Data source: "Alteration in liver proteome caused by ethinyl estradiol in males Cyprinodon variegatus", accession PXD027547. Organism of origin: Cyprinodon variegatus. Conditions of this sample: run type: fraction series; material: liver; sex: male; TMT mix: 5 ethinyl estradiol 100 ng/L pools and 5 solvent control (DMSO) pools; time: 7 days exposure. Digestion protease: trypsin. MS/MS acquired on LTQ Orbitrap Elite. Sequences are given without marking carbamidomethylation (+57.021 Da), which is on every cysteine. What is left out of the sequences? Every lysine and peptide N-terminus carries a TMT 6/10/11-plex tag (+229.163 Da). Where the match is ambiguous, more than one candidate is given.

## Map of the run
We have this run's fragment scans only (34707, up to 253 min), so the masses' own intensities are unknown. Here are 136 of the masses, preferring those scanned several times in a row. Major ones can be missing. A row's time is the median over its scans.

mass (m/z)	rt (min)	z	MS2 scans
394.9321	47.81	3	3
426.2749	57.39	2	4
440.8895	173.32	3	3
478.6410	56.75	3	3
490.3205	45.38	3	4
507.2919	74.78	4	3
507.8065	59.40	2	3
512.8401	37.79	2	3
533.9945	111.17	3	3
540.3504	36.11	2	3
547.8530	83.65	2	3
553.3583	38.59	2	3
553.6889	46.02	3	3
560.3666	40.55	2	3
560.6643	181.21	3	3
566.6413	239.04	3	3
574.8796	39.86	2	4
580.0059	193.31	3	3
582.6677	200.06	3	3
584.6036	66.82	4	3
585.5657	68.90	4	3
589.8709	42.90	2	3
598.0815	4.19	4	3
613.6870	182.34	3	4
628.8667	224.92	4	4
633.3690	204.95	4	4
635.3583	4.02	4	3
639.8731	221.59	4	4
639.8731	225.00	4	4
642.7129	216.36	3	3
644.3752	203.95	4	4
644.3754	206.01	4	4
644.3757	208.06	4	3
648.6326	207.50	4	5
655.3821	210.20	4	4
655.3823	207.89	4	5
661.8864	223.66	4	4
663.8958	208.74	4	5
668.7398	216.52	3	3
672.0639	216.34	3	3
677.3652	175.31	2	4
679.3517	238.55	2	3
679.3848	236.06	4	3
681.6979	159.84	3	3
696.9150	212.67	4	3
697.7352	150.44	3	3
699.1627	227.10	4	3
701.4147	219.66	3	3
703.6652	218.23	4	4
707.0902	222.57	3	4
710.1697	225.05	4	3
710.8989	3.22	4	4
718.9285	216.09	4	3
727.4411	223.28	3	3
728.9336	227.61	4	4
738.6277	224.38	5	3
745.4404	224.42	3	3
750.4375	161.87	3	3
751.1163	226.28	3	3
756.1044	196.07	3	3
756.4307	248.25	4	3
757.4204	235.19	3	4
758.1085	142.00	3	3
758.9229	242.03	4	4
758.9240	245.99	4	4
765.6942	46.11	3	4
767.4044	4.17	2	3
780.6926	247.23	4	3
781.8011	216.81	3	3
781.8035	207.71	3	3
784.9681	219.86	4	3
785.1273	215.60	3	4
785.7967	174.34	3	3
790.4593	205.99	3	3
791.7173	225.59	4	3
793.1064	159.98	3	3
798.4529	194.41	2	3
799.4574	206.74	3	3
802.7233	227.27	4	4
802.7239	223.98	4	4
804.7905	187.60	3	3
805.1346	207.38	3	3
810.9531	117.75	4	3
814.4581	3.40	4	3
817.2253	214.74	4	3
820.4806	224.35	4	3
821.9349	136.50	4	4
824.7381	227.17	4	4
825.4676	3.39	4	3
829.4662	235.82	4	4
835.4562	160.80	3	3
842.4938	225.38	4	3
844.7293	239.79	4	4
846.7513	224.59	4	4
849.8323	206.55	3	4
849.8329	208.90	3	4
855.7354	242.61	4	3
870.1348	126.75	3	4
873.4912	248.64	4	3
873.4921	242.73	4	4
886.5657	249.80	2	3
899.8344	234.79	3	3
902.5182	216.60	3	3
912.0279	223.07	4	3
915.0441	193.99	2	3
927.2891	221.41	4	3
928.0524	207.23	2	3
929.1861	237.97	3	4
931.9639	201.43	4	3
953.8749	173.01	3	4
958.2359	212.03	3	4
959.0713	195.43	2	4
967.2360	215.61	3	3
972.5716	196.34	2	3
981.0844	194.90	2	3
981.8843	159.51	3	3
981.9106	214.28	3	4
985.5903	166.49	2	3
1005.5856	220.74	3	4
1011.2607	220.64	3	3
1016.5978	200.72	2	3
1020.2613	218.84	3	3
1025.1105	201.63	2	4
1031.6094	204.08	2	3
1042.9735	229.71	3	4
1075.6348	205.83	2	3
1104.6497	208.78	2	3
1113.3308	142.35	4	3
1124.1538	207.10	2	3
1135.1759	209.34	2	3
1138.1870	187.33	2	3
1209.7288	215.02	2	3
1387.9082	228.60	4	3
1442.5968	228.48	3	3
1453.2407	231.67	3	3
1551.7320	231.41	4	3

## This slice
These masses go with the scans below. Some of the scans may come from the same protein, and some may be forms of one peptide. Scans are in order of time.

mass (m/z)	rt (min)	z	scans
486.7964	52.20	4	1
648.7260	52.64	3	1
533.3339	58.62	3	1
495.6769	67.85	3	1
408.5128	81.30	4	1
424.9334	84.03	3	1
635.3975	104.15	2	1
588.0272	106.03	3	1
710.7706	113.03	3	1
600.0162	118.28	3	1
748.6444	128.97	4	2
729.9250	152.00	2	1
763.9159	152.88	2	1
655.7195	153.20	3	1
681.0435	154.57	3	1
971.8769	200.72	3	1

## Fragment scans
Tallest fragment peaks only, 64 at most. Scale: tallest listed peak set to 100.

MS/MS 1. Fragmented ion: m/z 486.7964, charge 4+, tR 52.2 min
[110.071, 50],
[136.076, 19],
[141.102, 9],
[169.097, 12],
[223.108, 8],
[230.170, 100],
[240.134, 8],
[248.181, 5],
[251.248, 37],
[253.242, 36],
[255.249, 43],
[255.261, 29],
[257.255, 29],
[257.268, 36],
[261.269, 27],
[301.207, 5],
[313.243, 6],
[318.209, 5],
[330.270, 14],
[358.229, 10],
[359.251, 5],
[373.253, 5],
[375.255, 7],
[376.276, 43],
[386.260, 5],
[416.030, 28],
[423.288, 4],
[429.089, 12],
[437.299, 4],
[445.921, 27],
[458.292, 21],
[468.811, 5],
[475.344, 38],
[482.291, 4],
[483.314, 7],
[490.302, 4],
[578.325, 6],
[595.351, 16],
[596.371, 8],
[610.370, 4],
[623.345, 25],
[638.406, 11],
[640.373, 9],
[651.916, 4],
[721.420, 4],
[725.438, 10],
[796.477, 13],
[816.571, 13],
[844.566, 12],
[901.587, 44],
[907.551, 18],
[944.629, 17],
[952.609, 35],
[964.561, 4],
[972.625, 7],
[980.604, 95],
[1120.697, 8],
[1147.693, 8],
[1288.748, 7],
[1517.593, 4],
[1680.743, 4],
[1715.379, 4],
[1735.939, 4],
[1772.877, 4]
Possible peptides:
* AGQHKPAASYVK, very high
Protein: Large ribosomal subunit protein eL28 (A0A3Q2DKE8)
Fragment assignments: immonium H at 110.07, immonium Y at 136.08, intact tag at 230.17, int PAA at 240.13, b1 at 301.21, b2 at 358.23, y1-17 at 359.25, y1 at 376.28, a3 at 458.29, y2 at 475.34, prec-18^4 at 482.29, a4 at 595.35, b8^2 at 610.37, b4 at 623.35, y3 at 638.41, y4 at 725.44, y5 at 796.48, a5 at 952.61, y7 at 964.56, b5 at 980.60, b9-18 at 1288.75

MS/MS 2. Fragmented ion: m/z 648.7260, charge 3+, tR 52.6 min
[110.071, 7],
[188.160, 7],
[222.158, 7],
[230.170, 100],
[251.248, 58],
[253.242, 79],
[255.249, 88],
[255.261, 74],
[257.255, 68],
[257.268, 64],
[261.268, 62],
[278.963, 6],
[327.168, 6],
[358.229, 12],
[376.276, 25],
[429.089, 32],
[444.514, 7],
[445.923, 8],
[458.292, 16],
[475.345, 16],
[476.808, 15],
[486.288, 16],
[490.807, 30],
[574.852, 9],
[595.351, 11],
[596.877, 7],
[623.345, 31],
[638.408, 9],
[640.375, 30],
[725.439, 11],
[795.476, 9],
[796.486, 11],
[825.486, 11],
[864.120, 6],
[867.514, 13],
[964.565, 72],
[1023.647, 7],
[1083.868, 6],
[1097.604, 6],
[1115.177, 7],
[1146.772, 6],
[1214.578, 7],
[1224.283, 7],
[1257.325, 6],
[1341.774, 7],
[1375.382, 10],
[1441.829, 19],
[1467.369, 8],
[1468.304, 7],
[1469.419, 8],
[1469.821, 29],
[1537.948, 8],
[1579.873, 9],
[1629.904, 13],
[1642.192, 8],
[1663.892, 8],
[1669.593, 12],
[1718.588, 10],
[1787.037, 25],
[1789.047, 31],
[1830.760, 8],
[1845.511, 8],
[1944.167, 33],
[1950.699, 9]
The same neutral mass as scan 1, at another charge and at about the same time. The peaks in common include scan 1's b2, b4, y1, y2, y3, y4 and y7.
Possible peptides:
* AGQHKPAASYVK, very high
Protein: Large ribosomal subunit protein eL28 (A0A3Q2DKE8)
Fragment assignments: immonium H at 110.07, intact tag at 230.17, int PAAS at 327.17, b2 at 358.23, y1 at 376.28, a3 at 458.29, y2 at 475.35, b3 at 486.29, b5^2 at 490.81, b7^2 at 574.85, a4 at 595.35, b4 at 623.35, y3 at 638.41, y4 at 725.44, y6 at 867.51, y7 at 964.57, a10 at 1441.83, b10 at 1469.82, prec at 1944.17

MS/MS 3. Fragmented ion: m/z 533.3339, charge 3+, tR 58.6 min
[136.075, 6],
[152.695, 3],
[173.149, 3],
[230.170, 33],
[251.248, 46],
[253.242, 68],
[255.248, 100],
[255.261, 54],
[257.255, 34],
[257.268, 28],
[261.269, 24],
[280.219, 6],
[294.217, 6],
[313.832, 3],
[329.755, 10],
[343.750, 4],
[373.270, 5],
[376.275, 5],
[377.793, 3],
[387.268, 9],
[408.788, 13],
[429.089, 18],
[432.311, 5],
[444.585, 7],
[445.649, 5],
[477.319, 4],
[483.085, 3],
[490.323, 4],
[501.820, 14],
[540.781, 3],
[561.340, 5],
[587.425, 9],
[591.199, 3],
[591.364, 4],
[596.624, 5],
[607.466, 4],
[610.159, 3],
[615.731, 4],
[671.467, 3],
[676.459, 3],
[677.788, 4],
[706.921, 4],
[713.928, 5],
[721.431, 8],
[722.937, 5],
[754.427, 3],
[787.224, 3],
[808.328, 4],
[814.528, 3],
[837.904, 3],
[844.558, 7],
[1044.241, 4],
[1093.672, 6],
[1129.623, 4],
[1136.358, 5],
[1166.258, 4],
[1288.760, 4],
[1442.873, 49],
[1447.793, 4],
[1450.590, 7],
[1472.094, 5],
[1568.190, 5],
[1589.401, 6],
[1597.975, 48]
Possible peptides:
* KVSAYNTK, high
Protein: Scavenger receptor class B, member 2c (A0A3Q2D3R5)
Fragment assignments: immonium Y at 136.08, intact tag at 230.17, b1^2 at 294.22, b2^2 at 343.75, y1 at 376.28, b3^2 at 387.27, y2 at 477.32, b6^2 at 561.34, b1 at 587.43, y3 at 591.36, y4 at 754.43, b4 at 844.56, prec at 1597.98

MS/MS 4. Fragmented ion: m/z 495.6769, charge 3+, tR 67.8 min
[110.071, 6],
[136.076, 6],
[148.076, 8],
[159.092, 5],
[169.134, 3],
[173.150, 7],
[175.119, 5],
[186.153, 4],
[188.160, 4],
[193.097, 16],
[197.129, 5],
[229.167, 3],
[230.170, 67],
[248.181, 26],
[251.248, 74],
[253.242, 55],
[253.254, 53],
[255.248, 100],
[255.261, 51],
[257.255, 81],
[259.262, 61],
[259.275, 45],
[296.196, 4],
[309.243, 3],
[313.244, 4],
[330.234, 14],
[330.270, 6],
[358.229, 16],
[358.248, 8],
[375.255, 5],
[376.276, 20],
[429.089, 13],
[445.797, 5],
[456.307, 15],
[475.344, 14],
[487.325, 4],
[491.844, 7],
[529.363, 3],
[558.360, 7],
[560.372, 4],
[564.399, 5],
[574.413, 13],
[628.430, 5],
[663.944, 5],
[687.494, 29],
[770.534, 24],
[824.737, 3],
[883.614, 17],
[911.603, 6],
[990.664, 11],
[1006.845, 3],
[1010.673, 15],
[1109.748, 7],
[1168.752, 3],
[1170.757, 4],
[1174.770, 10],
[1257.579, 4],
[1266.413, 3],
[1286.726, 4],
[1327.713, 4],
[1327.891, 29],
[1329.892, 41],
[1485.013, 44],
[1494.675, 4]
Possible peptides:
* QKPVVVK, high
Protein: Large ribosomal subunit protein eL28 (A0A3Q2DKE8)
Fragment assignments: intact tag at 230.17, a1 at 330.23, b1 at 358.23, b2^2 at 358.25, y1 at 376.28, b4^2 at 456.31, y2 at 475.34, y6^2 at 564.40, y3 at 574.41, a2 at 687.49, y5 at 770.53, a4 at 883.61, b4 at 911.60, b5 at 1010.67, b6 at 1109.75, prec at 1485.01

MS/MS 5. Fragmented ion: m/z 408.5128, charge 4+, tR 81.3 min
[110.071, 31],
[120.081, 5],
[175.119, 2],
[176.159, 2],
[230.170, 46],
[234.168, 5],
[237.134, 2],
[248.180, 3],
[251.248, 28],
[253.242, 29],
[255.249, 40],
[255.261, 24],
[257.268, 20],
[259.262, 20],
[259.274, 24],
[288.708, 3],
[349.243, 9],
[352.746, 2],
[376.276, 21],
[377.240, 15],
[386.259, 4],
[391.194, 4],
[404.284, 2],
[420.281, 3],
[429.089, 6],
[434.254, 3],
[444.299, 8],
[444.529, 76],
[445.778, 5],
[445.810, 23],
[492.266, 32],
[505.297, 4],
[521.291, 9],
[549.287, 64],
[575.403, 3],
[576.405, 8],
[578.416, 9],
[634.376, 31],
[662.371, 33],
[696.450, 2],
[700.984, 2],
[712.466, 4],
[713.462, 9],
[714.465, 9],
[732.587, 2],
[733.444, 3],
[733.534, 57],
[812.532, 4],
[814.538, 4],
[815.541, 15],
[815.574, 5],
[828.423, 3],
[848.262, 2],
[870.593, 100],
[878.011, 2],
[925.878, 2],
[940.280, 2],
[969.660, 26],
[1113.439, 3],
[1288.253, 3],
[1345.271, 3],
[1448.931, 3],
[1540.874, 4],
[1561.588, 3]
Possible peptides:
* FN[+0.9840]GLVHKK, very high
Protein: Large ribosomal subunit protein eL28 (A0A3Q2DKE8)
Fragment assignments: immonium H at 110.07, immonium F at 120.08, intact tag at 230.17, int VH at 237.13, a1 at 349.24, y1 at 376.28, b1 at 377.24, b2 at 492.27, a3 at 521.29, b3 at 549.29, a4 at 634.38, b4 at 662.37, y2 at 733.53, y3 at 870.59, y4 at 969.66

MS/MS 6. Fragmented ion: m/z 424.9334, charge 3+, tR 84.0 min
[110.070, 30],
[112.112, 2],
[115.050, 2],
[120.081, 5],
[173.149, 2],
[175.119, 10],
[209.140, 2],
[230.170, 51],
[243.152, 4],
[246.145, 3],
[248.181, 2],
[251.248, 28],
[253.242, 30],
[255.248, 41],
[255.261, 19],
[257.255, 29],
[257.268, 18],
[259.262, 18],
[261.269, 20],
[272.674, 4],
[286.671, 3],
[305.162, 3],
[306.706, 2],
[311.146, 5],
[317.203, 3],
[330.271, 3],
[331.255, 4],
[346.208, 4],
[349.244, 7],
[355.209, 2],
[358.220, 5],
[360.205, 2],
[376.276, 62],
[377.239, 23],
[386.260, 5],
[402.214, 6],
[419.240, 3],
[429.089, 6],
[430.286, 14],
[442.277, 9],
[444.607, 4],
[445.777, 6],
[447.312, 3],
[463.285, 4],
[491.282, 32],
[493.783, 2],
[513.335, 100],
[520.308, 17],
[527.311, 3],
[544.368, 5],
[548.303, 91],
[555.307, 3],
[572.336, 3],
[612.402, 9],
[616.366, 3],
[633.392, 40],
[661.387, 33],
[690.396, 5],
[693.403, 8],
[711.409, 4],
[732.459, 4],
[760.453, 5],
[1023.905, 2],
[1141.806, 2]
Possible peptides:
* FNGLVHK, very high
Protein: Large ribosomal subunit protein eL28 (A0A3Q2DKE8)
Fragment assignments: immonium H at 110.07, immonium F at 120.08, intact tag at 230.17, y3^2 at 306.71, a1 at 349.24, y1 at 376.28, b1 at 377.24, a2 at 463.29, b2 at 491.28, y2 at 513.34, a3 at 520.31, b3 at 548.30, y3 at 612.40, a4 at 633.39, b4 at 661.39, a5 at 732.46, b5 at 760.45

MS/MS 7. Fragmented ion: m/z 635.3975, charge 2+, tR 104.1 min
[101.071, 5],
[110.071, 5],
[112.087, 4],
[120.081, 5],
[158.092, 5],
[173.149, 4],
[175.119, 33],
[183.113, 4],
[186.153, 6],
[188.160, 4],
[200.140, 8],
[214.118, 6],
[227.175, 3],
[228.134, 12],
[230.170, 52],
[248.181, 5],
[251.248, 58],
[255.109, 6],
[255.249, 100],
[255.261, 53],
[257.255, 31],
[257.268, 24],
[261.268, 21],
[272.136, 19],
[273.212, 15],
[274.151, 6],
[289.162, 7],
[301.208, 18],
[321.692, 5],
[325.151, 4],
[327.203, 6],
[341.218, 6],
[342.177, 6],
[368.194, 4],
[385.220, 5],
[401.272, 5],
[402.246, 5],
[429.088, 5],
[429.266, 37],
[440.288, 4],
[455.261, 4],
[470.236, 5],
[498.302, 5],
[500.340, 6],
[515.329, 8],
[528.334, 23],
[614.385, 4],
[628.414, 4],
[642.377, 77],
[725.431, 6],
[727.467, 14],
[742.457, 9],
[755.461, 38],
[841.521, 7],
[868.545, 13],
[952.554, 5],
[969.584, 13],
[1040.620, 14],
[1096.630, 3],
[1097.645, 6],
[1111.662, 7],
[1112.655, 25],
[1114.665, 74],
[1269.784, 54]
Possible peptides:
* AQVNILLNR, very high
Protein: Scavenger receptor class B, member 2c (A0A3Q2D3R5)
Fragment assignments: immonium Q at 101.07, immonium R-17 at 112.09, y1-17 at 158.09, y1 at 175.12, intact tag at 230.17, y2-17 at 272.14, a1 at 273.21, y2 at 289.16, b1 at 301.21, int VNI at 327.20, int NIL at 341.22, int QVN at 342.18, y3-17 at 385.22, a2 at 401.27, y3 at 402.25, b2 at 429.27, int VNIL at 440.29, int QVNI at 455.26, y4-17 at 498.30, a3 at 500.34, y4 at 515.33, b3 at 528.33, a4 at 614.39, y5 at 628.41, b4 at 642.38, y6-17 at 725.43, a5 at 727.47, y6 at 742.46, b5 at 755.46, y7 at 841.52, b6 at 868.55, y8-17 at 952.55, y8 at 969.58, prec at 1269.78

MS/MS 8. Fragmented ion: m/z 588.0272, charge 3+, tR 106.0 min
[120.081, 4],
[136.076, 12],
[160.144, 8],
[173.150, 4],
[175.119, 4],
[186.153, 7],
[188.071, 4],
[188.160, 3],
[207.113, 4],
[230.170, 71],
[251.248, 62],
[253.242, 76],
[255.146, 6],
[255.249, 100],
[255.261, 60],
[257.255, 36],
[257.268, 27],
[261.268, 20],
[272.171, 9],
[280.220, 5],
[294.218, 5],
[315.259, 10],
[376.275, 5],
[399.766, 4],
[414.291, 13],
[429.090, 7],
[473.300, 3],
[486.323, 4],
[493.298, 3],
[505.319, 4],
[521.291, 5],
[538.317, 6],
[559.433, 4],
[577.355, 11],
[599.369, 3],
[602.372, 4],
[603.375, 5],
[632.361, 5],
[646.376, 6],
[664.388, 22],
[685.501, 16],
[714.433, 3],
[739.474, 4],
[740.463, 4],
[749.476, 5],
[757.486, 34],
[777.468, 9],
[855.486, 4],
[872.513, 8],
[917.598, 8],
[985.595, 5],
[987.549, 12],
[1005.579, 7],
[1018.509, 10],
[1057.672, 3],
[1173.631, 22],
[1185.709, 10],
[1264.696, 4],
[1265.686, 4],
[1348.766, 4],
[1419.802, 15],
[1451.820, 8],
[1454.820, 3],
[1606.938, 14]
Possible peptides:
* IAYSIIDQKPR, very high
Protein: Desmoglein-2-like (A0A3Q2D9Y7)
Fragment assignments: immonium Y at 136.08, y1 at 175.12, intact tag at 230.17, y2-17 at 255.15, y2 at 272.17, a1 at 315.26, b2 at 414.29, y6^2 at 493.30, b3 at 577.36, b4-18 at 646.38, b4 at 664.39, int IDQK at 714.43, y4-18 at 739.47, y4-17 at 740.46, a5 at 749.48, y4 at 757.49, b5 at 777.47, y5-17 at 855.49, y5 at 872.51, y6 at 985.60, b7 at 1005.58, y8 at 1185.71, y9 at 1348.77, y10 at 1419.80

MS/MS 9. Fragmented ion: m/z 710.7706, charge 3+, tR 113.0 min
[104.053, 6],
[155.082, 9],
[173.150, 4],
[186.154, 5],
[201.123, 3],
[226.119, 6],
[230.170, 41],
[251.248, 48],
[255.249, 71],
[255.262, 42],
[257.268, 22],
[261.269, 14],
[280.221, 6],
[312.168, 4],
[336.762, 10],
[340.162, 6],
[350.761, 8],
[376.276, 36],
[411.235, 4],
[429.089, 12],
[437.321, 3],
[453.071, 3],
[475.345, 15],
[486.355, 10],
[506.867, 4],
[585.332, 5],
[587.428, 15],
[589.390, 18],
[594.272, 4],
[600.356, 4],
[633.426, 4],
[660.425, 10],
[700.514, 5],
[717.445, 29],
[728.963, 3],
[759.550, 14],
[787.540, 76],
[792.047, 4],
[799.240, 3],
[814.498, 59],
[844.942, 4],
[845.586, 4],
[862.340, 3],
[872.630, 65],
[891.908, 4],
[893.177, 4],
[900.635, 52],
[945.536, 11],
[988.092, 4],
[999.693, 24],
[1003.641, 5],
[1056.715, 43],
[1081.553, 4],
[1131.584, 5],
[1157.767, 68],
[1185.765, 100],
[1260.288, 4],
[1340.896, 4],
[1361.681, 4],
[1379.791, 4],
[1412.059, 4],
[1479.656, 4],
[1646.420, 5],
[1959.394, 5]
Possible peptides:
* KLSIVGEMPGANVK, very high
Protein: Probable serine carboxypeptidase CPVL (A0A3Q2E5B4)
Fragment assignments: immonium M at 104.05, int PG at 155.08, int LS at 201.12, int PGA at 226.12, intact tag at 230.17, int PGAN at 340.16, b2^2 at 350.76, y1 at 376.28, y2 at 475.35, b1 at 587.43, y3 at 589.39, y4 at 660.43, b2 at 700.51, y5 at 717.45, a3 at 759.55, b3 at 787.54, y6 at 814.50, a4 at 872.63, b4 at 900.64, y7 at 945.54, b5 at 999.69, b6 at 1056.72, y9 at 1131.58, a7 at 1157.77, b7 at 1185.77

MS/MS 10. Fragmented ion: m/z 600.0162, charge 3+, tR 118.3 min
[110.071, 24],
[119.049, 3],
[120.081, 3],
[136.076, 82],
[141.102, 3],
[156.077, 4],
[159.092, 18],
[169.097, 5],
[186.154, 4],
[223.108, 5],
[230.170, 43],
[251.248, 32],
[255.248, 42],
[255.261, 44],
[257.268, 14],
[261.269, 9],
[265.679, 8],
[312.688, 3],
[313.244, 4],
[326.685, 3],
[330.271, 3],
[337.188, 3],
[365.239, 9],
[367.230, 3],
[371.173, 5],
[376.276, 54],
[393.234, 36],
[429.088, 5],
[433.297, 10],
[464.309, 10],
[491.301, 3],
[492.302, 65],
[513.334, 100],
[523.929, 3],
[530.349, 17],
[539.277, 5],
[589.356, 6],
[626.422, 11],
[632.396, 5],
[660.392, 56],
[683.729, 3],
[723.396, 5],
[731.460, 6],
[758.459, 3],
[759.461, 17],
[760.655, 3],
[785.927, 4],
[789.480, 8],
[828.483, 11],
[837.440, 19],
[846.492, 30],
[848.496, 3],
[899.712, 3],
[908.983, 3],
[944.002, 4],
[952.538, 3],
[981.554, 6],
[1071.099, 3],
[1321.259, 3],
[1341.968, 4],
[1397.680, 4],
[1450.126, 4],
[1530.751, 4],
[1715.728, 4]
Possible peptides:
* YVPAVSYYIHK, very high
Protein: Probable serine carboxypeptidase CPVL (A0A3Q2E5B4)
Fragment assignments: immonium H at 110.07, immonium Y at 136.08, int PA-28 at 141.10, int PA at 169.10, intact tag at 230.17, a1 at 365.24, y1 at 376.28, b1 at 393.23, a2 at 464.31, b2 at 492.30, y2 at 513.33, b3 at 589.36, y3 at 626.42, a4 at 632.40, b4 at 660.39, a5 at 731.46, b5 at 759.46, y4 at 789.48, b6-18 at 828.48, b6 at 846.49, y5 at 952.54
Likely co-fragmented peptide: HGDLANWMIPGK (3+), giving y2 at 433.30, y3 at 530.35, b3 at 539.28, b5 at 723.40, b6 at 837.44

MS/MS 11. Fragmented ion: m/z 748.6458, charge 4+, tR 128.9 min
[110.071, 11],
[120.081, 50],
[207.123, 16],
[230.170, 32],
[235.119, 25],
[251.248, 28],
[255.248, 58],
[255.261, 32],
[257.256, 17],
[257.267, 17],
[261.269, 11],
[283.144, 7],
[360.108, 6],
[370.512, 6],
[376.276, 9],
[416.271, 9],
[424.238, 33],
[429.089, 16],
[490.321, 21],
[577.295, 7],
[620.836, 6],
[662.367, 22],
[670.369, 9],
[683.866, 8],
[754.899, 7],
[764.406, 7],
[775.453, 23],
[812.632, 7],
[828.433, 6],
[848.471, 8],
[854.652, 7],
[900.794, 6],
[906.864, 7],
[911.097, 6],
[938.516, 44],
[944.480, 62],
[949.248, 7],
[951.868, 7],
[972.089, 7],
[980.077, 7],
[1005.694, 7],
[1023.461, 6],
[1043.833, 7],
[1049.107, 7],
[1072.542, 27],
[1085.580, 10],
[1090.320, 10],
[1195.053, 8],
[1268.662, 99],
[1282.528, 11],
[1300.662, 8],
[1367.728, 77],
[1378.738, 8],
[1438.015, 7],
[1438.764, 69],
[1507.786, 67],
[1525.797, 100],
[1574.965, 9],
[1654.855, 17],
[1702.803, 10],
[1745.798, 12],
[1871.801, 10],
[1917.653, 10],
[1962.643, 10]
Possible peptides:
* VSPCRN[+0.9840]GAPVVASFPHFYLGDNK, very high
Protein: Scavenger receptor class B, member 2c (A0A3Q2D3R5)
Fragment assignments: immonium H at 110.07, immonium F at 120.08, int PH-28 at 207.12, intact tag at 230.17, int PH at 235.12, y1 at 376.28, b2 at 416.27, y2 at 490.32, y4 at 662.37, b13-17^2 at 754.90, y5 at 775.45, b14-17^2 at 828.43, y6 at 938.52, b6 at 944.48, b8 at 1072.54, y7 at 1085.58, b10 at 1268.66, b11 at 1367.73, b12 at 1438.76, b13-18 at 1507.79, b13 at 1525.80, b14-18 at 1654.86

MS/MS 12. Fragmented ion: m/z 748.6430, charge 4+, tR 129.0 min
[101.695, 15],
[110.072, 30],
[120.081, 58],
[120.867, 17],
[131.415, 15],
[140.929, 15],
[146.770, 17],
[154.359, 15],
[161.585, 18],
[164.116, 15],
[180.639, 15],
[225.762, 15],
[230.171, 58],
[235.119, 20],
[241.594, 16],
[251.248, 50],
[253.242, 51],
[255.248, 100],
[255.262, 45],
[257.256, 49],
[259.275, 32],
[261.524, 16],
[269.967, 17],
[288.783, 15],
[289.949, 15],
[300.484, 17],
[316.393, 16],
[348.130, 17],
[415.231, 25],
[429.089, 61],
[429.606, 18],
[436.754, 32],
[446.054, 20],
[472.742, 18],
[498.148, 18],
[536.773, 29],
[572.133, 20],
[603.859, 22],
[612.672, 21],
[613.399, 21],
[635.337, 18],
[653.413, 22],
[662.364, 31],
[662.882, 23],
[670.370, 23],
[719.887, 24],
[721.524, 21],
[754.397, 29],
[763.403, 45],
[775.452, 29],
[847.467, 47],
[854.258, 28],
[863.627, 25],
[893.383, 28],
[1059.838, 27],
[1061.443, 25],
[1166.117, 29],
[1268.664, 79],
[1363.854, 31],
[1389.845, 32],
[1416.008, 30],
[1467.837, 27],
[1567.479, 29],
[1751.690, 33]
Same precursor as scan 11 and at about the same time. The peaks in common include scan 11's b10, y4 and y5.
Possible peptides:
* VSPCRN[+0.9840]GAPVVASFPHFYLGDNK, low
Protein: Scavenger receptor class B, member 2c (A0A3Q2D3R5), if the peptide is right
Fragment assignments: immonium H at 110.07, immonium F at 120.08, intact tag at 230.17, b5^2 at 415.23, b6^2 at 472.74, b8^2 at 536.77, y4 at 662.36, b12^2 at 719.89, b13-18^2 at 754.40, b13^2 at 763.40, y5 at 775.45, b10 at 1268.66

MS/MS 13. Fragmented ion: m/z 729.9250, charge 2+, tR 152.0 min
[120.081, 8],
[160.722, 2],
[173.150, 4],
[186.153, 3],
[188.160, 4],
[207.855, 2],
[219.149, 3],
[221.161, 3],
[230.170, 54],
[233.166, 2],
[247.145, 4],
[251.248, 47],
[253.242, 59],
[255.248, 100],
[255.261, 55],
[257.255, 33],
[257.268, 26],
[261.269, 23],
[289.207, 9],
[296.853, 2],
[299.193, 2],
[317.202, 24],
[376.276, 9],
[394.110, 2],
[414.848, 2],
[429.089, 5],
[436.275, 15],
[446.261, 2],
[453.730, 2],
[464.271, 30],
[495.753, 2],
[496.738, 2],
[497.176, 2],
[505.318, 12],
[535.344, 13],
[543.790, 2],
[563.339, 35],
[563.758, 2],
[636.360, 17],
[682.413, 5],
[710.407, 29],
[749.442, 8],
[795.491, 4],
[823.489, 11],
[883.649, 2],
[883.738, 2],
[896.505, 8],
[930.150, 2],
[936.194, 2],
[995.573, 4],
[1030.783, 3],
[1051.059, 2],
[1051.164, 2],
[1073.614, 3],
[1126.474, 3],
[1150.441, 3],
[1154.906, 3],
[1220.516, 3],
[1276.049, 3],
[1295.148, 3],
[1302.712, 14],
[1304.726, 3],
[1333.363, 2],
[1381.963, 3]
Possible peptides:
* SFVFLMEK, very high
Protein: Scavenger receptor class B, member 2c (A0A3Q2D3R5)
Fragment assignments: immonium F at 120.08, intact tag at 230.17, a1 at 289.21, b1 at 317.20, y1 at 376.28, a2 at 436.28, b2-18 at 446.26, b2 at 464.27, y2 at 505.32, a3 at 535.34, b3 at 563.34, y3 at 636.36, a4 at 682.41, b4 at 710.41, y4 at 749.44, a5 at 795.49, b5 at 823.49, y5 at 896.51, y6 at 995.57

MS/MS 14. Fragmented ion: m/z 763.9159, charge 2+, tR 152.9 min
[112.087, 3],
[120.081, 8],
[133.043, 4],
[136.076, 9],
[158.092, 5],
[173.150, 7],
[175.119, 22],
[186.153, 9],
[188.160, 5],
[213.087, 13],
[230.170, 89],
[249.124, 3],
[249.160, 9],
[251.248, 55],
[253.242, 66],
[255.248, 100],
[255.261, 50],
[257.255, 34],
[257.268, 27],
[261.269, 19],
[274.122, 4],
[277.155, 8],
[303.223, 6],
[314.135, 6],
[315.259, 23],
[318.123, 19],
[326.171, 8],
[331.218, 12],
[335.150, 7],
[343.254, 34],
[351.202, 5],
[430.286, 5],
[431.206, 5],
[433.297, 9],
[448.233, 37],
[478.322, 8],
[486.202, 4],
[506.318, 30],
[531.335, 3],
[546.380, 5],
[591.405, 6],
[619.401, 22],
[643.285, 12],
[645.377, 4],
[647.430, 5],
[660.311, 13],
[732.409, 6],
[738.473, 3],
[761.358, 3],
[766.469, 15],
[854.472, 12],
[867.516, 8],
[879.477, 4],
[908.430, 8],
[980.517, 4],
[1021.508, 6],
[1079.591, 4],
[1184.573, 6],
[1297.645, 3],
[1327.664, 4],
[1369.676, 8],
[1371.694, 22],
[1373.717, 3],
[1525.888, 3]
Possible peptides:
* LYIFTPDLCR, very high
Protein: Scavenger receptor class B, member 2c (A0A3Q2D3R5)
Fragment assignments: immonium R-17 at 112.09, immonium F at 120.08, immonium C(cam) at 133.04, immonium Y at 136.08, y1-17 at 158.09, y1 at 175.12, intact tag at 230.17, int TPD at 314.14, a1 at 315.26, y2-17 at 318.12, int PDL at 326.17, y2 at 335.15, b1 at 343.25, y3-17 at 431.21, y3 at 448.23, a2 at 478.32, int PDLC at 486.20, b2 at 506.32, a3 at 591.41, b3 at 619.40, y5-17 at 643.29, y5 at 660.31, a4 at 738.47, y6 at 761.36, b4 at 766.47, b5 at 867.52, y7 at 908.43, y8 at 1021.51, b7 at 1079.59, y9 at 1184.57
Likely co-fragmented peptide: TVTNSFTIGK (2+), giving b2 at 430.29, y2 at 433.30, b3 at 531.34, y3 at 546.38, b4 at 645.38, y4 at 647.43, b5 at 732.41, b6 at 879.48, b7 at 980.52

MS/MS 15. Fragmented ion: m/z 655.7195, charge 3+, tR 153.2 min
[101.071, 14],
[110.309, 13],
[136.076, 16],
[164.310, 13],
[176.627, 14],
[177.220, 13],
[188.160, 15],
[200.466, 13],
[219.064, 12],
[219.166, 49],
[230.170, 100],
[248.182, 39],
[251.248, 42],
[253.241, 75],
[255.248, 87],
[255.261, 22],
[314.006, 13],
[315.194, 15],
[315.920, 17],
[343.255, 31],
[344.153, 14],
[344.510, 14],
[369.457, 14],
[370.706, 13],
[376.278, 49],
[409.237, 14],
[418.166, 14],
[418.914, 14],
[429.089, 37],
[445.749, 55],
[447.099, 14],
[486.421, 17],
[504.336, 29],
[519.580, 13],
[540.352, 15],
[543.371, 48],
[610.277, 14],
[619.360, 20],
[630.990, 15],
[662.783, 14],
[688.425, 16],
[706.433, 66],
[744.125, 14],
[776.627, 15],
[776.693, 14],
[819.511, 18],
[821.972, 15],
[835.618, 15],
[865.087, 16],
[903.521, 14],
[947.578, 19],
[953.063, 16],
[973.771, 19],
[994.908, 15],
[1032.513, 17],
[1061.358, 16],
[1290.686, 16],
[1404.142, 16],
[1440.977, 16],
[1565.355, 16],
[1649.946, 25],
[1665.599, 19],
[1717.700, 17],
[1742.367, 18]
Possible peptides:
* LLSYLQTANLDQK, very high
Protein: Ataxin-10 (A0A3Q2FFM8)
Fragment assignments: immonium Q at 101.07, immonium Y at 136.08, intact tag at 230.17, b1 at 343.26, y1 at 376.28, y2 at 504.34, b3 at 543.37, y3 at 619.36, b4-18 at 688.43, b4 at 706.43, b5 at 819.51, b6 at 947.58

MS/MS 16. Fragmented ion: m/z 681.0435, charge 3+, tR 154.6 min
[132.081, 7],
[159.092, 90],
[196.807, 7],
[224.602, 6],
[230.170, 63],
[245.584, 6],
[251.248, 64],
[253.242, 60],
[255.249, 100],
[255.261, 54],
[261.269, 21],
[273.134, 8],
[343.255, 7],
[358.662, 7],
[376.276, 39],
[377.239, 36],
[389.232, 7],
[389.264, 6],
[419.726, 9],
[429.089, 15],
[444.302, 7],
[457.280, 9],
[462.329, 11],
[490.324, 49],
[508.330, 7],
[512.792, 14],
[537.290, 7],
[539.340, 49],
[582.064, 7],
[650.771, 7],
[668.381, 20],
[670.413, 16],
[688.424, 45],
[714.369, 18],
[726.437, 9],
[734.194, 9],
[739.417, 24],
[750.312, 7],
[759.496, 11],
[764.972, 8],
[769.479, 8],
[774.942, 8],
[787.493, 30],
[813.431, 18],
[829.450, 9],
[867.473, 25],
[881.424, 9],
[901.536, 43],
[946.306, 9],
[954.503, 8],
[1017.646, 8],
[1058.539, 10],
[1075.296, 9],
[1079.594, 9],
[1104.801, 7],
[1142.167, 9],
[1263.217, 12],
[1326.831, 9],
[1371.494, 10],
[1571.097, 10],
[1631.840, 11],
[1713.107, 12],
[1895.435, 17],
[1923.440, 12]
Possible peptides:
* FLPTVNWSGAAEYK, very high
Protein: Probable serine carboxypeptidase CPVL (A0A3Q2E5B4)
Fragment assignments: immonium W at 159.09, intact tag at 230.17, y1 at 376.28, b1 at 377.24, a2 at 462.33, b2 at 490.32, y2 at 539.34, y3 at 668.38, b4-18 at 670.41, b4 at 688.42, y4 at 739.42, a5 at 759.50, b5-18 at 769.48, b5 at 787.49, y6 at 867.47, b6 at 901.54, y7 at 954.50

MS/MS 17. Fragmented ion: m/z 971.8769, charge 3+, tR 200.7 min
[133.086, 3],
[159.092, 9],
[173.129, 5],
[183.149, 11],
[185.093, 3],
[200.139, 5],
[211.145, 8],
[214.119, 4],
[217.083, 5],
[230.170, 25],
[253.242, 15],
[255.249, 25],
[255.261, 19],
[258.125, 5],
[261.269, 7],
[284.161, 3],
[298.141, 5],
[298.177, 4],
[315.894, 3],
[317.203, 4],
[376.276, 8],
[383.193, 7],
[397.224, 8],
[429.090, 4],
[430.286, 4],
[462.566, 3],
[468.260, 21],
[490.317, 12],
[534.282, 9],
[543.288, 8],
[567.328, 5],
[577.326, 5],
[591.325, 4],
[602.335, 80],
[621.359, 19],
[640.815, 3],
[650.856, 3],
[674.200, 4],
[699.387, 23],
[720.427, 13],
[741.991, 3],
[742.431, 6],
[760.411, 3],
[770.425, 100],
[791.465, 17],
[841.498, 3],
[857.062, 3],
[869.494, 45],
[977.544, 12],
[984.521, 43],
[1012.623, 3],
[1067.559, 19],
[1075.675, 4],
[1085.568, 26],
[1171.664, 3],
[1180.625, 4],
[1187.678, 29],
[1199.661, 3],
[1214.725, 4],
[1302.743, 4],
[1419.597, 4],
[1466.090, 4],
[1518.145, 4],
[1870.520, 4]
Possible peptides:
* SIGDPAVDTITTVNIPLWAVMNK, very high
Protein: Scavenger receptor class B, member 2c (A0A3Q2D3R5)
Fragment assignments: immonium W at 159.09, int IP-28 at 183.15, int IP at 211.15, int VN at 214.12, int DT at 217.08, intact tag at 230.17, int WA at 258.13, b1 at 317.20, y1 at 376.28, int IGDP at 383.19, int PLW at 397.22, b2 at 430.29, int PLWA at 468.26, y2 at 490.32, int PLWAV at 567.33, b4 at 602.34, y3 at 621.36, b5 at 699.39, y4 at 720.43, a6 at 742.43, b6 at 770.43, y5 at 791.47, a7 at 841.50, b7 at 869.49, y6 at 977.54, b8 at 984.52, b9-18 at 1067.56, b9 at 1085.57, y8 at 1187.68

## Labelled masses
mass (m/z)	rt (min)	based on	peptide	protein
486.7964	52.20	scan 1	AGQHKPAASYVK	Large ribosomal subunit protein eL28 (A0A3Q2DKE8)
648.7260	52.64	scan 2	AGQHKPAASYVK	Large ribosomal subunit protein eL28 (A0A3Q2DKE8)
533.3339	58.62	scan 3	KVSAYNTK	Scavenger receptor class B, member 2c (A0A3Q2D3R5)
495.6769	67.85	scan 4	QKPVVVK	Large ribosomal subunit protein eL28 (A0A3Q2DKE8)
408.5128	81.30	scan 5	FN[+0.9840]GLVHKK	Large ribosomal subunit protein eL28 (A0A3Q2DKE8)
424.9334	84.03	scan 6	FNGLVHK	Large ribosomal subunit protein eL28 (A0A3Q2DKE8)
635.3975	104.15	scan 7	AQVNILLNR	Scavenger receptor class B, member 2c (A0A3Q2D3R5)
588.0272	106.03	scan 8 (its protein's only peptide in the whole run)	IAYSIIDQKPR	Desmoglein-2-like (A0A3Q2D9Y7) (rests on one peptide)
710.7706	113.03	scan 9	KLSIVGEMPGANVK	Probable serine carboxypeptidase CPVL (A0A3Q2E5B4)
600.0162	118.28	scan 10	YVPAVSYYIHK	Probable serine carboxypeptidase CPVL (A0A3Q2E5B4)
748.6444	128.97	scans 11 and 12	VSPCRN[+0.9840]GAPVVASFPHFYLGDNK	Scavenger receptor class B, member 2c (A0A3Q2D3R5)
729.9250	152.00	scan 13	SFVFLMEK	Scavenger receptor class B, member 2c (A0A3Q2D3R5)
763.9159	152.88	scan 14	LYIFTPDLCR	Scavenger receptor class B, member 2c (A0A3Q2D3R5)
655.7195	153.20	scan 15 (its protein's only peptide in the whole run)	LLSYLQTANLDQK	Ataxin-10 (A0A3Q2FFM8) (rests on one peptide)
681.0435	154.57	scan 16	FLPTVNWSGAAEYK	Probable serine carboxypeptidase CPVL (A0A3Q2E5B4)
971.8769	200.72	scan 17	SIGDPAVDTITTVNIPLWAVMNK	Scavenger receptor class B, member 2c (A0A3Q2D3R5)

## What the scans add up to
- Scans 1, 2, 4, 5 and 6: 4 peptides of Large ribosomal subunit protein eL28 (A0A3Q2DKE8). These scans cover residues 40-47, 68-79 and 121-127 of its 137 residues.
- Scans 3, 7, 11, 13, 14 and 17: 6 peptides of Scavenger receptor class B, member 2c (A0A3Q2D3R5). These scans cover residues 110-148, 267-276, 330-352 and 387-395 of its 514 residues. Scan 12 may belong here too.
- Scans 9, 10 and 16: 3 peptides of Probable serine carboxypeptidase CPVL (A0A3Q2E5B4). These scans cover residues 65-78, 216-226 and 406-419 of its 479 residues.